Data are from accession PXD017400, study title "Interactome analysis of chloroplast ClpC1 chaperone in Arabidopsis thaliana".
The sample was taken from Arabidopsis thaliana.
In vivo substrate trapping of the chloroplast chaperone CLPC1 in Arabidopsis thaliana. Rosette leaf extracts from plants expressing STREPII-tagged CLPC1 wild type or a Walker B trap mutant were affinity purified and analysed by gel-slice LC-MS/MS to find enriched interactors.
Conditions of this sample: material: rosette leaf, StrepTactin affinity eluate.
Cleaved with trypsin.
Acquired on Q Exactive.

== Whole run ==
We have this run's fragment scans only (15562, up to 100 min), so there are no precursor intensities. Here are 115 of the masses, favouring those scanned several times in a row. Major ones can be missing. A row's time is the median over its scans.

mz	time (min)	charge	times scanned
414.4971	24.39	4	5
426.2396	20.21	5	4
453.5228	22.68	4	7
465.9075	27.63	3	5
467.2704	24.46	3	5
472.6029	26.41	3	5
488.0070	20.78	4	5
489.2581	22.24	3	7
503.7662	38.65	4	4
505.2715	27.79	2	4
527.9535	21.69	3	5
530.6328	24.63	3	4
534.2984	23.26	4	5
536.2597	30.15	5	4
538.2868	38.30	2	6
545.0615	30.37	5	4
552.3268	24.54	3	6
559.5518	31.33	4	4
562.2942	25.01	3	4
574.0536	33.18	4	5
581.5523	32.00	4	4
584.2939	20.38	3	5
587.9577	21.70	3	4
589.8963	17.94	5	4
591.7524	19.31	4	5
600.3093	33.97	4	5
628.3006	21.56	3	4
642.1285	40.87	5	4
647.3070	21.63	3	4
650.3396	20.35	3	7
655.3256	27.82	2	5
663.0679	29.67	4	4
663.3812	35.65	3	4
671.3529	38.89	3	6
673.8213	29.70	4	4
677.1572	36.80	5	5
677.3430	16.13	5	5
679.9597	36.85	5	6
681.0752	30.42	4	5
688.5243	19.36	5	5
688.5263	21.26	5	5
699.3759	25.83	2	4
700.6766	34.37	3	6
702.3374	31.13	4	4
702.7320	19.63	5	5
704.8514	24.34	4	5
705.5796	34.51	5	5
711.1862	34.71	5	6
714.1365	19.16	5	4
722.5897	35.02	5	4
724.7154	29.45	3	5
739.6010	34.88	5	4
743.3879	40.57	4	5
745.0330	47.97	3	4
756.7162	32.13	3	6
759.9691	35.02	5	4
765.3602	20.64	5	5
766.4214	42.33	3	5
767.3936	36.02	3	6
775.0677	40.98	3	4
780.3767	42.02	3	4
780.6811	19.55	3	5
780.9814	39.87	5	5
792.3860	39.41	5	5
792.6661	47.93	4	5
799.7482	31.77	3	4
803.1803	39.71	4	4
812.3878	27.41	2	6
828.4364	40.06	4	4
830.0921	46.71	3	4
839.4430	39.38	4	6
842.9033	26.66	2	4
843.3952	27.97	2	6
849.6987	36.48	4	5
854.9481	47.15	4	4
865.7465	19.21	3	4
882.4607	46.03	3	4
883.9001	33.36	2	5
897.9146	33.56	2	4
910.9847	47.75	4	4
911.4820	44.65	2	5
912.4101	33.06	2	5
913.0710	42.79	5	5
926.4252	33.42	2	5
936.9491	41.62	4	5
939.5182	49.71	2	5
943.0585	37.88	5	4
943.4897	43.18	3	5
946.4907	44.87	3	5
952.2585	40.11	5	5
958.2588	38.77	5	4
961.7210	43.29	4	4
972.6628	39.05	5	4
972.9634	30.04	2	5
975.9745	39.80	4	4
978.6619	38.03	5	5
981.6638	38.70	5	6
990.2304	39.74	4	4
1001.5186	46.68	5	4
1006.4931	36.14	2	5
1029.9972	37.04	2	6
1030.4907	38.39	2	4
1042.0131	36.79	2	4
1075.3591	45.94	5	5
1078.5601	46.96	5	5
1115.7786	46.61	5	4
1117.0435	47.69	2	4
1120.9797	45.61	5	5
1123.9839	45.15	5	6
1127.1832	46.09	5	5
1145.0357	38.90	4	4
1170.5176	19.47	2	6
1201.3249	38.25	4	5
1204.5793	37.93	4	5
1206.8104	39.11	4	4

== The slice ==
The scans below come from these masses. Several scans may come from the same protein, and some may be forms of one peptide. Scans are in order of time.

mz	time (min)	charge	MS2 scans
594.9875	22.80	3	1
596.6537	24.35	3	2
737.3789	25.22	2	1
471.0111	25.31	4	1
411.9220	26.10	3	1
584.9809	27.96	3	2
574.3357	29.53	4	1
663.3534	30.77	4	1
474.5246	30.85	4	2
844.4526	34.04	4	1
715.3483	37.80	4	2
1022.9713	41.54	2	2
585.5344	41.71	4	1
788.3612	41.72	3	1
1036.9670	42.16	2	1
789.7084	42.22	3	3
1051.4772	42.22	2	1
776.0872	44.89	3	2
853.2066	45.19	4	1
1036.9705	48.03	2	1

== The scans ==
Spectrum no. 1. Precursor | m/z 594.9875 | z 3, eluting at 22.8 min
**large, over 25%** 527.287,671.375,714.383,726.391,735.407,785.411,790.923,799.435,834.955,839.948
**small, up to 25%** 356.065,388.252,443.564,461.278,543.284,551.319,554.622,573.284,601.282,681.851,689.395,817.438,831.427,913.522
Possible identities:
* NAQEGEIKKAYYGLAK	0.99
Protein: Chaperone protein dnaJ GFA2, mitochondrial (GFA2, Q8GWW8)
What each peak is: {"388.252": "y4", "551.319": "y5", "714.383": "y6", "726.391": "y13-H2O^2+", "735.407": "y13^2+", "785.411": "y7", "790.923": "y14-NH3^2+", "799.435": "y14^2+", "834.955": "y15^2+", "913.522": "y8"}

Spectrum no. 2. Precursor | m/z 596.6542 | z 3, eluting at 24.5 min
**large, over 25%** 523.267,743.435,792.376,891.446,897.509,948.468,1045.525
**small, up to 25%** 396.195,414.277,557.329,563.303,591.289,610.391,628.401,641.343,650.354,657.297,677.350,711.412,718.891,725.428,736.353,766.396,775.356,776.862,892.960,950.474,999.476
Possible identities:
* SVKVTIDPGVDNSDTLK	0.99
Protein: Chaperone protein dnaJ GFA2, mitochondrial (GFA2, Q8GWW8)
What each peak is: {"414.277": "b4", "523.267": "y10^2+", "563.303": "y5", "610.391": "b6-H2O", "628.401": "b6", "677.350": "y6", "725.428": "b7-H2O", "743.435": "b7", "775.356": "y7-NH3", "792.376": "y7", "891.446": "y8", "897.509": "b9", "948.468": "y9", "1045.525": "y10"}

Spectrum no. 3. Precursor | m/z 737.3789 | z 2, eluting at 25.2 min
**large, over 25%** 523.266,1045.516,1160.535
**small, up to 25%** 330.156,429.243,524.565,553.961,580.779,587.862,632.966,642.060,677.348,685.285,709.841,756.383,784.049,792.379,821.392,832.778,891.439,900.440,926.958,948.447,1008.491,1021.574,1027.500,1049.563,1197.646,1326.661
Against scan 2, this peptide measures about 314.20 Da lighter. The peaks in common include that scan's y6, y7, y8, y9, y10 and y10^2+.
Possible identities:
* VTIDPGVDNSDTLK	0.90
Protein: Chaperone protein dnaJ GFA2, mitochondrial (GFA2, Q8GWW8)
What each peak is: {"523.266": "y10^2+", "580.779": "y11^2+", "677.348": "y6", "792.379": "y7", "891.439": "y8", "948.447": "y9", "1027.500": "y10-H2O", "1045.516": "y10", "1160.535": "y11"}

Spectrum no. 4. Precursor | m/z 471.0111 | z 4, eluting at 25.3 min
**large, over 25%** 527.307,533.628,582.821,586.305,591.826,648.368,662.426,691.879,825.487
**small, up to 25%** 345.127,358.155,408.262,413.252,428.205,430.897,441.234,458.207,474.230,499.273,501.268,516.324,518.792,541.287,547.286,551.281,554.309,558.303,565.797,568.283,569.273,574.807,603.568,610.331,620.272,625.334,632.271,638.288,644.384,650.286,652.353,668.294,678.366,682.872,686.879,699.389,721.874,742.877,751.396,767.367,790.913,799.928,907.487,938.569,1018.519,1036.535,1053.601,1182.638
Possible identities:
* KLPC(cam)SLEDLYKGTTKK	0.99
Protein: At2g20550 (At2g20550, Q9SIL4)
What each peak is: {"345.127": "int(PC(cam)S)", "413.252": "y7^2+", "458.207": "int(LPC(cam)S)", "499.273": "b4", "516.324": "y5-H2O", "518.792": "y9-NH3^2+", "527.307": "y9^2+", "547.286": "y14^3+", "569.273": "b5-NH3", "582.821": "y10-H2O^2+", "586.305": "b5", "591.826": "y10^2+", "648.368": "y11^2+", "662.426": "y6", "682.872": "y12-H2O^2+", "691.879": "y12^2+", "699.389": "b6", "825.487": "y7", "938.569": "y8", "1053.601": "y9", "1182.638": "y10"}

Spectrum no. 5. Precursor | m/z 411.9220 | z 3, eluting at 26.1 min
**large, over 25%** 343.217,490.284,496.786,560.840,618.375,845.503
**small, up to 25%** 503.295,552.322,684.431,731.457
Possible identities:
* IKFNIKFPAR	0.99
Protein: a variant or close relative of At2g20550 (At2g20550, Q9SIL4)
What each peak is: {"490.284": "y4", "496.786": "y8^2+", "503.295": "b4", "552.322": "y9-NH3^2+", "560.840": "y9^2+", "618.375": "y5", "731.457": "y6", "845.503": "y7"}

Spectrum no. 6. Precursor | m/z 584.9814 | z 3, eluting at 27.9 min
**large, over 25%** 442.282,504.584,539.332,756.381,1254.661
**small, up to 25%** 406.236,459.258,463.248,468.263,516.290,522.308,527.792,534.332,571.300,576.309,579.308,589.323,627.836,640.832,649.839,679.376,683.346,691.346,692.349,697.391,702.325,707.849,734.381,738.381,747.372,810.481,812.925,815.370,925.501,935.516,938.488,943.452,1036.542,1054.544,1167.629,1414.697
Relative to scan 4, the neutral mass is about 128.09 Da lighter. Shifted by that mass: scan 4's y6 to 534.332 (y5 here), y7 to 697.391 (y6 here), y8 to 810.481 (y7 here), y9 to 925.501 (y8 here), y10 to 1054.544 (y9 here).
Possible identities:
* KLPC(cam)SLEDLYKGTTK	0.99
Protein: At2g20550 (At2g20550, Q9SIL4)
What each peak is: {"406.236": "y4", "463.248": "y8^2+", "504.584": "y13^3+", "534.332": "y5", "579.308": "precursor-NH3^3+", "627.836": "y11^2+", "679.376": "y6-H2O", "697.391": "y6", "707.849": "y12^2+", "747.372": "y13-H2O^2+", "756.381": "y13^2+", "810.481": "y7", "812.925": "y14^2+", "925.501": "y8", "943.452": "b8", "1036.542": "y9-H2O", "1054.544": "y9", "1167.629": "y10", "1254.661": "y11", "1414.697": "y12"}

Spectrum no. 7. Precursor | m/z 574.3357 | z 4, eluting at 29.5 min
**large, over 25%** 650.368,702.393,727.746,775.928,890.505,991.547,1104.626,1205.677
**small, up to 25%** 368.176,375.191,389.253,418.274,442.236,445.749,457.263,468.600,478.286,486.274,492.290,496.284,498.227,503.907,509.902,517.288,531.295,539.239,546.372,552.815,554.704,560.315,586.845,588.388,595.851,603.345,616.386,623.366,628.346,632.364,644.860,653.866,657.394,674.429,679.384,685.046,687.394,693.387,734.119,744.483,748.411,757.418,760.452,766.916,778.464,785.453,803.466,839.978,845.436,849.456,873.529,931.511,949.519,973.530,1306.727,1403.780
Possible identities:
* IKFNIKFPTTLTSEQKTGLK	0.99
Protein: At2g20550 (At2g20550, Q9SIL4)
What each peak is: {"389.253": "b3", "418.274": "y4", "445.749": "y8^2+", "468.600": "y13^3+", "486.274": "b4-NH3", "496.284": "y9^2+", "552.815": "y10^2+", "560.315": "y15^3+", "586.845": "b10-H2O^2+", "588.388": "a5", "595.851": "b10^2+", "603.345": "y11^2+", "616.386": "b5", "644.860": "y12-H2O^2+", "653.866": "y12^2+", "657.394": "y6-NH3", "674.429": "y6", "685.046": "y18^3+", "693.387": "y13-H2O^2+", "702.393": "y13^2+", "727.746": "y19^3+", "744.483": "b6", "766.916": "y14-H2O^2+", "775.928": "y14^2+", "785.453": "y7-H2O", "803.466": "y7", "839.978": "y15^2+", "873.529": "b7-H2O", "890.505": "y8", "973.530": "y9-H2O", "991.547": "y9", "1104.626": "y10", "1205.677": "y11", "1306.727": "y12", "1403.780": "y13"}

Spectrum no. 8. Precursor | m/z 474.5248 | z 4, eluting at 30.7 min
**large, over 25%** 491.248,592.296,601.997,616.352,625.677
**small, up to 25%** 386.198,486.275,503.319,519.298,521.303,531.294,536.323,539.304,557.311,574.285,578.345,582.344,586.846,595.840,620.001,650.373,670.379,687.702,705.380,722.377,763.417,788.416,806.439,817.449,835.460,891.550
Possible identities:
* IKFNIKFPTTLTSEQK	0.90
Protein: At2g20550 (At2g20550, Q9SIL4)
What each peak is: {"486.275": "b4-NH3", "491.248": "y4", "536.323": "b9-H2O^2+", "574.285": "y5-H2O", "586.846": "b10-H2O^2+", "592.296": "y5", "705.380": "y6", "788.416": "y7-H2O", "891.550": "b7"}

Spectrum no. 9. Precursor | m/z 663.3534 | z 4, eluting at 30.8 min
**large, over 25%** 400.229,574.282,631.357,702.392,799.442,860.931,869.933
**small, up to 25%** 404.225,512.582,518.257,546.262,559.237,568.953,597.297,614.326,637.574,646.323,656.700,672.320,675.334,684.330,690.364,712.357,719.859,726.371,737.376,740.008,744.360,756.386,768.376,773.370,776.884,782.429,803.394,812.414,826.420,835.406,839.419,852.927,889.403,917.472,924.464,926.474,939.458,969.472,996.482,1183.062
Possible identities:
* KSTKFGDQYVHFNVSIPANITQR	0.90
Protein: Chaperone protein dnaJ GFA2, mitochondrial (GFA2, Q8GWW8)
What each peak is: {"400.229": "y7^2+", "404.225": "y3", "518.257": "b13^3+", "614.326": "y5-NH3", "631.357": "y5", "646.323": "b11^2+", "702.392": "y6", "719.859": "b12^2+", "768.376": "b13-NH3^2+", "776.884": "b13^2+", "799.442": "y7", "812.414": "y21^3+", "826.420": "b14^2+", "860.931": "b15-H2O^2+", "869.933": "b15^2+", "917.472": "b16-H2O^2+", "926.474": "b16^2+"}

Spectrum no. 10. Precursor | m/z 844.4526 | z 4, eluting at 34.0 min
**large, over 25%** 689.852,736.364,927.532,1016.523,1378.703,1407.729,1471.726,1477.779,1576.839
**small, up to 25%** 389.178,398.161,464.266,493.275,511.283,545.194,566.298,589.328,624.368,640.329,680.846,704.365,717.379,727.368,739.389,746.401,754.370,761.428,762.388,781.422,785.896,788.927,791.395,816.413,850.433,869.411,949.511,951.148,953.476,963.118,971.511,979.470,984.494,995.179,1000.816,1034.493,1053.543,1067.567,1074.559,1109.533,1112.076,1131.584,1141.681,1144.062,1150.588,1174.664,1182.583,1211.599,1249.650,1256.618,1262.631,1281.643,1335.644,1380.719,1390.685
Possible identities:
* LTIPVNTVIHPEYVEVVPNEGM(ox)PLQKDQAK	0.90
Protein: At2g20550 (At2g20550, Q9SIL4)
What each peak is: {"464.266": "y8^2+", "511.283": "int(PVNTV)", "566.298": "y10^2+", "589.328": "y5", "624.368": "int(PVNTVI)", "704.365": "y13-CH4SO^2+", "717.379": "y6", "727.368": "y13-H2O^2+", "736.364": "y13^2+", "785.896": "y14^2+", "788.927": "b14^2+", "927.532": "y8", "951.148": "y25^3+", "1016.523": "y27^3+", "1074.559": "y9", "1131.584": "y10", "1144.062": "y20^2+", "1471.726": "y13", "1477.779": "b13"}

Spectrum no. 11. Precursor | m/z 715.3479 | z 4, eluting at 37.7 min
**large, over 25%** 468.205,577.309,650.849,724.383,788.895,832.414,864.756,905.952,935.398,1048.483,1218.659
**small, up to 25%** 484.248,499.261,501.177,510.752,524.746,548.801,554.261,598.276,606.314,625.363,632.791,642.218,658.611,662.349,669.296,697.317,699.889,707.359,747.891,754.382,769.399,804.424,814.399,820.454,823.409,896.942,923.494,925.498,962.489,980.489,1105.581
Possible identities:
* (ac)-SHPRNADDIFSEFFGVSRPSGPSGPR	0.90
Protein: At2g20550 (At2g20550, Q9SIL4)
What each peak is: {"468.205": "b8^2+", "499.261": "y10^2+", "524.746": "b9^2+", "548.801": "y11^2+", "577.309": "y12^2+", "598.276": "b10^2+", "632.791": "b11-H2O^2+", "650.849": "y13^2+", "669.296": "int(PRNADD)", "697.317": "b12-H2O^2+", "724.383": "y14^2+", "754.382": "y8", "788.895": "y15^2+", "823.409": "y16-H2O^2+", "832.414": "y16^2+", "864.756": "y24^3+", "896.942": "y17-H2O^2+", "905.952": "y17^2+", "935.398": "b8", "962.489": "y18^2+", "980.489": "y10-NH3", "1048.483": "b9"}

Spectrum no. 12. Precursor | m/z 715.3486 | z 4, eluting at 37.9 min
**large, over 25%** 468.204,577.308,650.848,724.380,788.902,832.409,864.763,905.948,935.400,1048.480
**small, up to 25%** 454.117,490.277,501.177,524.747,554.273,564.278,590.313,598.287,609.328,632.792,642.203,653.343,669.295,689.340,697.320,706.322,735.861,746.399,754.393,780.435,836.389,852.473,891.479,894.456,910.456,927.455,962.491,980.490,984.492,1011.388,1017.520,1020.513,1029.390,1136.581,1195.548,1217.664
The same precursor as scan 11 and at about the same time. The peaks in common include that scan's y12^2+, y13^2+, y14^2+, y15^2+, y16^2+, y17^2+, y18^2+ and y24^3+.
Possible identities:
* (ac)-SHPRNADDIFSEFFGVSRPSGPSGPR	0.90
Protein: At2g20550 (At2g20550, Q9SIL4)
What each peak is: {"468.204": "b8^2+", "524.747": "b9^2+", "554.273": "int(PRNAD)", "577.308": "y12^2+", "598.287": "b10^2+", "632.792": "b11-H2O^2+", "650.848": "y13^2+", "669.295": "int(PRNADD)", "697.320": "b12-H2O^2+", "706.322": "b12^2+", "724.380": "y14^2+", "754.393": "y8", "788.902": "y15^2+", "832.409": "y16^2+", "864.763": "y24^3+", "905.948": "y17^2+", "910.456": "y25^3+", "935.400": "b8", "962.491": "y18^2+", "980.490": "y10-NH3", "1048.480": "b9", "1136.581": "y12-NH3", "1195.548": "b10"}

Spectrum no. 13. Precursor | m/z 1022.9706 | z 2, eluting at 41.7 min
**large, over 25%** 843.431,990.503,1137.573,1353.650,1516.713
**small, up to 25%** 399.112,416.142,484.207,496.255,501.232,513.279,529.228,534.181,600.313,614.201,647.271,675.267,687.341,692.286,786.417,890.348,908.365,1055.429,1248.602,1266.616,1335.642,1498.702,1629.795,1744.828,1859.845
Possible identities:
* NADDIYSEFFGVSSPSGPR	0.99
Protein: At2g20550 (At2g20550, Q9SIL4)
What each peak is: {"399.112": "b4-NH3", "416.142": "b4", "496.255": "y5-NH3", "501.232": "a5", "513.279": "y5", "529.228": "b5", "600.313": "y6", "675.267": "b6-NH3", "687.341": "y7", "692.286": "b6", "786.417": "y8", "843.431": "y9", "890.348": "b8-H2O", "908.365": "b8", "990.503": "y10", "1055.429": "b9", "1137.573": "y11", "1248.602": "y12-H2O", "1266.616": "y12", "1335.642": "y13-H2O", "1353.650": "y13", "1498.702": "y14-H2O", "1516.713": "y14", "1629.795": "y15", "1744.828": "y16", "1859.845": "y17"}

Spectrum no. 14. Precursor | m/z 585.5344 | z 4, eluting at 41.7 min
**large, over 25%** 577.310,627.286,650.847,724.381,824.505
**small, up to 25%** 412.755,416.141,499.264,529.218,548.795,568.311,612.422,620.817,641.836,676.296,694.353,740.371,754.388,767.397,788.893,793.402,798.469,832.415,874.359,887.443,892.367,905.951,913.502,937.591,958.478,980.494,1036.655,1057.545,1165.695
Compared with scan 11, the neutral mass is about 519.25 Da lighter. Recurring here: that scan's y10^2+, y11^2+, y12^2+, y13^2+, y14^2+, y15^2+, y16^2+ and y17^2+. Shifted by that mass: that scan's b8 to 416.141 (b4 here), b9 to 529.218 (b5 here).
Possible identities:
* NADDIFSEFFGVSRPSGPSGPR	0.90
Protein: At2g20550 (At2g20550, Q9SIL4)
What each peak is: {"416.141": "b4", "499.264": "y10^2+", "529.218": "b5", "548.795": "y11^2+", "568.311": "y12-H2O^2+", "577.310": "y12^2+", "641.836": "y13-H2O^2+", "650.847": "y13^2+", "676.296": "b6", "724.381": "y14^2+", "754.388": "y8", "788.893": "y15^2+", "832.415": "y16^2+", "874.359": "b8-H2O", "892.367": "b8", "905.951": "y17^2+", "980.494": "y10-NH3"}

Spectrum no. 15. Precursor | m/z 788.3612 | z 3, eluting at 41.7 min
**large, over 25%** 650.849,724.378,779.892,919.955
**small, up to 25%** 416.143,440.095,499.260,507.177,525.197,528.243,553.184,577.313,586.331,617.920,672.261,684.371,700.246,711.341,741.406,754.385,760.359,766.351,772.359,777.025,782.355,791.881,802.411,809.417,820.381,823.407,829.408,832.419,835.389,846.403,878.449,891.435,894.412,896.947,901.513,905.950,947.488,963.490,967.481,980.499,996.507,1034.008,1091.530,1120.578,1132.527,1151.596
Possible identities:
* NADDIFSEFFGVSRPSGPSGPR with an aluminium ion in place of three protons (+23.958 Da) (unlocalised)	0.40
Protein: At2g20550 (At2g20550, Q9SIL4), if the peptide is right
What each peak is: {"440.095": "b4", "499.260": "y10^2+", "553.184": "b5", "577.313": "y12^2+", "650.849": "y13^2+", "672.261": "a6", "700.246": "b6", "724.378": "y14^2+", "754.385": "y8", "779.892": "y15-H2O^2+", "782.355": "precursor-H2O^3+", "823.407": "y16-H2O^2+", "832.419": "y16^2+", "896.947": "y17-H2O^2+", "905.950": "y17^2+", "980.499": "y10-NH3"}

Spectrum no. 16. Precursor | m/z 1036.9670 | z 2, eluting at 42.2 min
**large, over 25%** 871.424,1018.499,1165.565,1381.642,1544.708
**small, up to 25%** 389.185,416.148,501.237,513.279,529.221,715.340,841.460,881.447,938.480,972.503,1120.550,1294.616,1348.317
Possible identities:
* NADDIYSEFFGVS(fo)SPSGPR	0.45
* NADDIYSEFFGVSS(fo)PSGPR	0.40
Positional isomers that this scan does not fully resolve.
Protein: At2g20550 (At2g20550, Q9SIL4)
What each peak is under the best match: {"416.148": "b4", "501.237": "y10-NH3^2+", "513.279": "y5", "529.221": "b5", "715.340": "y7", "871.424": "y9", "1018.499": "y10", "1165.565": "y11", "1294.616": "y12", "1381.642": "y13", "1544.708": "y14"}

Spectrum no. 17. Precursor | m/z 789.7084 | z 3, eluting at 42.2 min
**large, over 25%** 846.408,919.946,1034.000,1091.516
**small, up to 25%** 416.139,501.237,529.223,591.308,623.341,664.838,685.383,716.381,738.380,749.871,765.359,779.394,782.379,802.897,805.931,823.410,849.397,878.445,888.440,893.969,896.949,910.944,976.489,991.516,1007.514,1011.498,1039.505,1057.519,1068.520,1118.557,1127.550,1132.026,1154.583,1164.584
Possible identities:
* NADDIFSEFFGVSRPS(fo)GPSGPR	0.20
* NADDIFSEFFGVSRPSGPS(fo)GPR	0.20
Positional isomers that this scan does not fully resolve.
Protein: At2g20550 (At2g20550, Q9SIL4), if the peptide is right
What each peak is under the best match: {"416.139": "b4", "529.223": "b5", "591.308": "y12^2+", "664.838": "y13^2+", "738.380": "y14^2+", "765.359": "y8-NH3", "782.379": "y8", "802.897": "y15^2+", "846.408": "y16^2+", "910.944": "y17-H2O^2+", "919.946": "y17^2+", "976.489": "y18^2+", "1007.514": "y10-H2O", "1034.000": "y19^2+", "1091.516": "y20^2+", "1164.584": "y12-NH3"}

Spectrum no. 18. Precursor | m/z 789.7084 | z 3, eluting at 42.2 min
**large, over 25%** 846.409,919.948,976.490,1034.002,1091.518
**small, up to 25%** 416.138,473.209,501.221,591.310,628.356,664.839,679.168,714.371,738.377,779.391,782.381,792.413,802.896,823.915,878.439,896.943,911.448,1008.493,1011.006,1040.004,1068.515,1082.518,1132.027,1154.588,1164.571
Possible identities:
* NADDIFSEFFGVSRPS(fo)GPSGPR	0.20
* NADDIFSEFFGVSRPSGPS(fo)GPR	0.20
Positional isomers that this scan does not fully resolve.
Protein: At2g20550 (At2g20550, Q9SIL4), if the peptide is right
What each peak is under the best match: {"416.138": "b4", "591.310": "y12^2+", "664.839": "y13^2+", "738.377": "y14^2+", "782.381": "y8", "802.896": "y15^2+", "846.409": "y16^2+", "919.948": "y17^2+", "976.490": "y18^2+", "1008.493": "y10-NH3", "1034.002": "y19^2+", "1082.518": "y20-H2O^2+", "1091.518": "y20^2+", "1164.571": "y12-NH3"}

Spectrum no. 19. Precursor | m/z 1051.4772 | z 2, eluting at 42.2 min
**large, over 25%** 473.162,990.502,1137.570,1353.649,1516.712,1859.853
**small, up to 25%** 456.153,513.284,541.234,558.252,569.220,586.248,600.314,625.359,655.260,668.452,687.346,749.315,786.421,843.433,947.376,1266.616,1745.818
Possible identities:
* (cam)-NADDIYSEFFGVSSPSGPR	0.45
* NADD(cam)IYSEFFGVSSPSGPR	0.10
* NAD(cam)DIYSEFFGVSSPSGPR	0.10
Positional isomers that this scan does not fully resolve.
Protein: At2g20550 (At2g20550, Q9SIL4), if the peptide is right
What each peak is under the best match: {"473.162": "b4", "513.284": "y5", "558.252": "a5", "569.220": "b5-NH3", "586.248": "b5", "600.314": "y6", "687.346": "y7", "749.315": "b6", "786.421": "y8", "843.433": "y9", "947.376": "b8-H2O", "990.502": "y10", "1137.570": "y11", "1266.616": "y12", "1353.649": "y13", "1516.712": "y14", "1859.853": "y17"}

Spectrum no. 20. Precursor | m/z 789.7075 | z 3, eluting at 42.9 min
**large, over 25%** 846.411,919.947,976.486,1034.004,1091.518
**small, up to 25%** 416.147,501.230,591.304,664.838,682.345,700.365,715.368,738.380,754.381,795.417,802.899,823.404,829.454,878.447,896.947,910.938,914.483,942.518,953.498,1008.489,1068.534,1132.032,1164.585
Possible identities:
* NADDIFSEFFGVS(fo)RPSGPSGPR	0.30
Protein: At2g20550 (At2g20550, Q9SIL4), if the peptide is right
What each peak is: {"416.147": "b4", "591.304": "y12^2+", "664.838": "y13^2+", "738.380": "y14^2+", "754.381": "y8", "802.899": "y15^2+", "846.411": "y16^2+", "910.938": "y17-H2O^2+", "919.947": "y17^2+", "976.486": "y18^2+", "1008.489": "y10-NH3", "1034.004": "y19^2+", "1091.518": "y20^2+", "1164.585": "y12-NH3"}

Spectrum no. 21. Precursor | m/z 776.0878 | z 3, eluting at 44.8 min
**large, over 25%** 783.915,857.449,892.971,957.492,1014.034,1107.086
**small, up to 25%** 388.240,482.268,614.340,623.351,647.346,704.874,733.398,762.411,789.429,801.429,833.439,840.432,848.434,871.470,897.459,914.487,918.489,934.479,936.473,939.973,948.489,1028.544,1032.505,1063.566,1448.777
Possible identities:
* ISVLEAFTGYTVNLTTLDGRR	0.99
Protein: At2g20550 (At2g20550, Q9SIL4)
What each peak is: {"388.240": "y3", "614.340": "y11-H2O^2+", "623.351": "y11^2+", "704.874": "y12^2+", "733.398": "y13^2+", "783.915": "y14^2+", "801.429": "y7-NH3", "848.434": "y15-H2O^2+", "857.449": "y15^2+", "892.971": "y16^2+", "918.489": "b9", "948.489": "y17-H2O^2+", "957.492": "y17^2+", "1014.034": "y18^2+", "1028.544": "y9-NH3", "1063.566": "y19^2+", "1107.086": "y20^2+"}

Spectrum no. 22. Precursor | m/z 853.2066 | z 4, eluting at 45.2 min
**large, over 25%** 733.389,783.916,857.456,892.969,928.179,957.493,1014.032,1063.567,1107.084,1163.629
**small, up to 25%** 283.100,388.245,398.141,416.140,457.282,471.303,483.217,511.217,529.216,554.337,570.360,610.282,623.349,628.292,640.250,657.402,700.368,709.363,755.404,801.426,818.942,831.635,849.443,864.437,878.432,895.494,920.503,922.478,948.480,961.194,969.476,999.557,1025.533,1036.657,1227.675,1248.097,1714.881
Compared with scan 21, the neutral mass is about 1083.56 Da heavier. Recurring here: that scan's y13^2+, y14^2+, y15^2+, y16^2+, y17^2+, y18^2+, y19^2+ and y20^2+.
Possible identities:
* EGNDLVVTQKISVLEAFTGYTVNLTTLDGRR	0.99
Protein: At2g20550 (At2g20550, Q9SIL4)
What each peak is: {"283.100": "b3-H2O", "388.245": "y3", "416.140": "b4", "511.217": "b5-H2O", "529.216": "b5", "610.282": "b6-H2O", "623.349": "y11^2+", "628.292": "b6", "700.368": "y6-NH3", "709.363": "b7-H2O", "733.389": "y13^2+", "783.916": "y14^2+", "801.426": "y7-NH3", "857.456": "y15^2+", "892.969": "y16^2+", "922.478": "b17^2+", "928.179": "y25^3+", "948.480": "y17-H2O^2+", "957.493": "y17^2+", "961.194": "y26^3+", "1014.032": "y18^2+", "1063.567": "y19^2+", "1107.084": "y20^2+", "1163.629": "y21^2+", "1227.675": "y22^2+"}

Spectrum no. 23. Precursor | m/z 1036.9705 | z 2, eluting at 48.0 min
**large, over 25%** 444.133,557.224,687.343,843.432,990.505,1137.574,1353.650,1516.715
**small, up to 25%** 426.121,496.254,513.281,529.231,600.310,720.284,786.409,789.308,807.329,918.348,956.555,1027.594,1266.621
Against scan 13, the neutral mass is about 28.00 Da heavier. The peaks in common include that scan's y7, y8, y9, y10, y11, y12, y13 and y14. Moved by the same mass: that scan's b4 to 444.133, b5 to 557.224, b6 to 720.284.
Possible identities:
* (fo)-NADDIYSEFFGVSSPSGPR	0.85
Protein: At2g20550 (At2g20550, Q9SIL4)
What each peak is: {"426.121": "b4-H2O", "444.133": "b4", "496.254": "y5-NH3", "513.281": "y5", "529.231": "a5", "557.224": "b5", "600.310": "y6", "687.343": "y7", "720.284": "b6", "786.409": "y8", "789.308": "b7-H2O", "807.329": "b7", "843.432": "y9", "918.348": "b8-H2O", "990.505": "y10", "1137.574": "y11", "1266.621": "y12", "1353.650": "y13", "1516.715": "y14"}

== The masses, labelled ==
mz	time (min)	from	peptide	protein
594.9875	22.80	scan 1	NAQEGEIKKAYYGLAK	GFA2
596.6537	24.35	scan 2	SVKVTIDPGVDNSDTLK	GFA2
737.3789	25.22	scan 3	VTIDPGVDNSDTLK	GFA2
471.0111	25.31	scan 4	KLPC(cam)SLEDLYKGTTKK	At2g20550 (Q9SIL4)
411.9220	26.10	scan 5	IKFNIKFPAR	a variant or close relative of At2g20550 (Q9SIL4)
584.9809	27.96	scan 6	KLPC(cam)SLEDLYKGTTK	At2g20550 (Q9SIL4)
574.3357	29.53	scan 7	IKFNIKFPTTLTSEQKTGLK	At2g20550 (Q9SIL4)
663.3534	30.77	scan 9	KSTKFGDQYVHFNVSIPANITQR	GFA2
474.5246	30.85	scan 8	IKFNIKFPTTLTSEQK	At2g20550 (Q9SIL4)
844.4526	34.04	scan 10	LTIPVNTVIHPEYVEVVPNEGM(ox)PLQKDQAK	At2g20550 (Q9SIL4)
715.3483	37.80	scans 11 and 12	(ac)-SHPRNADDIFSEFFGVSRPSGPSGPR	At2g20550 (Q9SIL4)
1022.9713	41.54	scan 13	NADDIYSEFFGVSSPSGPR	At2g20550 (Q9SIL4)
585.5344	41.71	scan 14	NADDIFSEFFGVSRPSGPSGPR	At2g20550 (Q9SIL4)
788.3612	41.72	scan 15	NADDIFSEFFGVSRPSGPSGPR, carrying an aluminium ion in place of three protons (+23.958 Da) at an undetermined site (only a guess)	At2g20550 (Q9SIL4), if the peptide is right
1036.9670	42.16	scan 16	NADDIYSEFFGVS(fo)SPSGPR (site uncertain)	At2g20550 (Q9SIL4)
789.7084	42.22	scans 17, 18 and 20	NADDIFSEFFGVS(fo)RPSGPSGPR (only a guess)	At2g20550 (Q9SIL4), if the peptide is right
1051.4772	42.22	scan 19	(cam)-NADDIYSEFFGVSSPSGPR (only a guess)	At2g20550 (Q9SIL4), if the peptide is right
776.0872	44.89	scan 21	ISVLEAFTGYTVNLTTLDGRR	At2g20550 (Q9SIL4)
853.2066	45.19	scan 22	EGNDLVVTQKISVLEAFTGYTVNLTTLDGRR	At2g20550 (Q9SIL4)
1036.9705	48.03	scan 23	(fo)-NADDIYSEFFGVSSPSGPR	At2g20550 (Q9SIL4)

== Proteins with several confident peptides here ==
- Scans 1, 2, 3 and 9: 4 peptides of Chaperone protein dnaJ GFA2, mitochondrial (GFA2, Q8GWW8). These scans cover residues 104-119, 305-321 and 408-430 of its 456 residues.
- Scans 4, 5, 6, 7, 8, 10, 11, 12, 13, 14, 16, 21, 22 and 23: 11 peptides of At2g20550 (At2g20550, Q9SIL4) or of its close relatives. Scans 15, 17, 18, 19 and 20 may belong here too.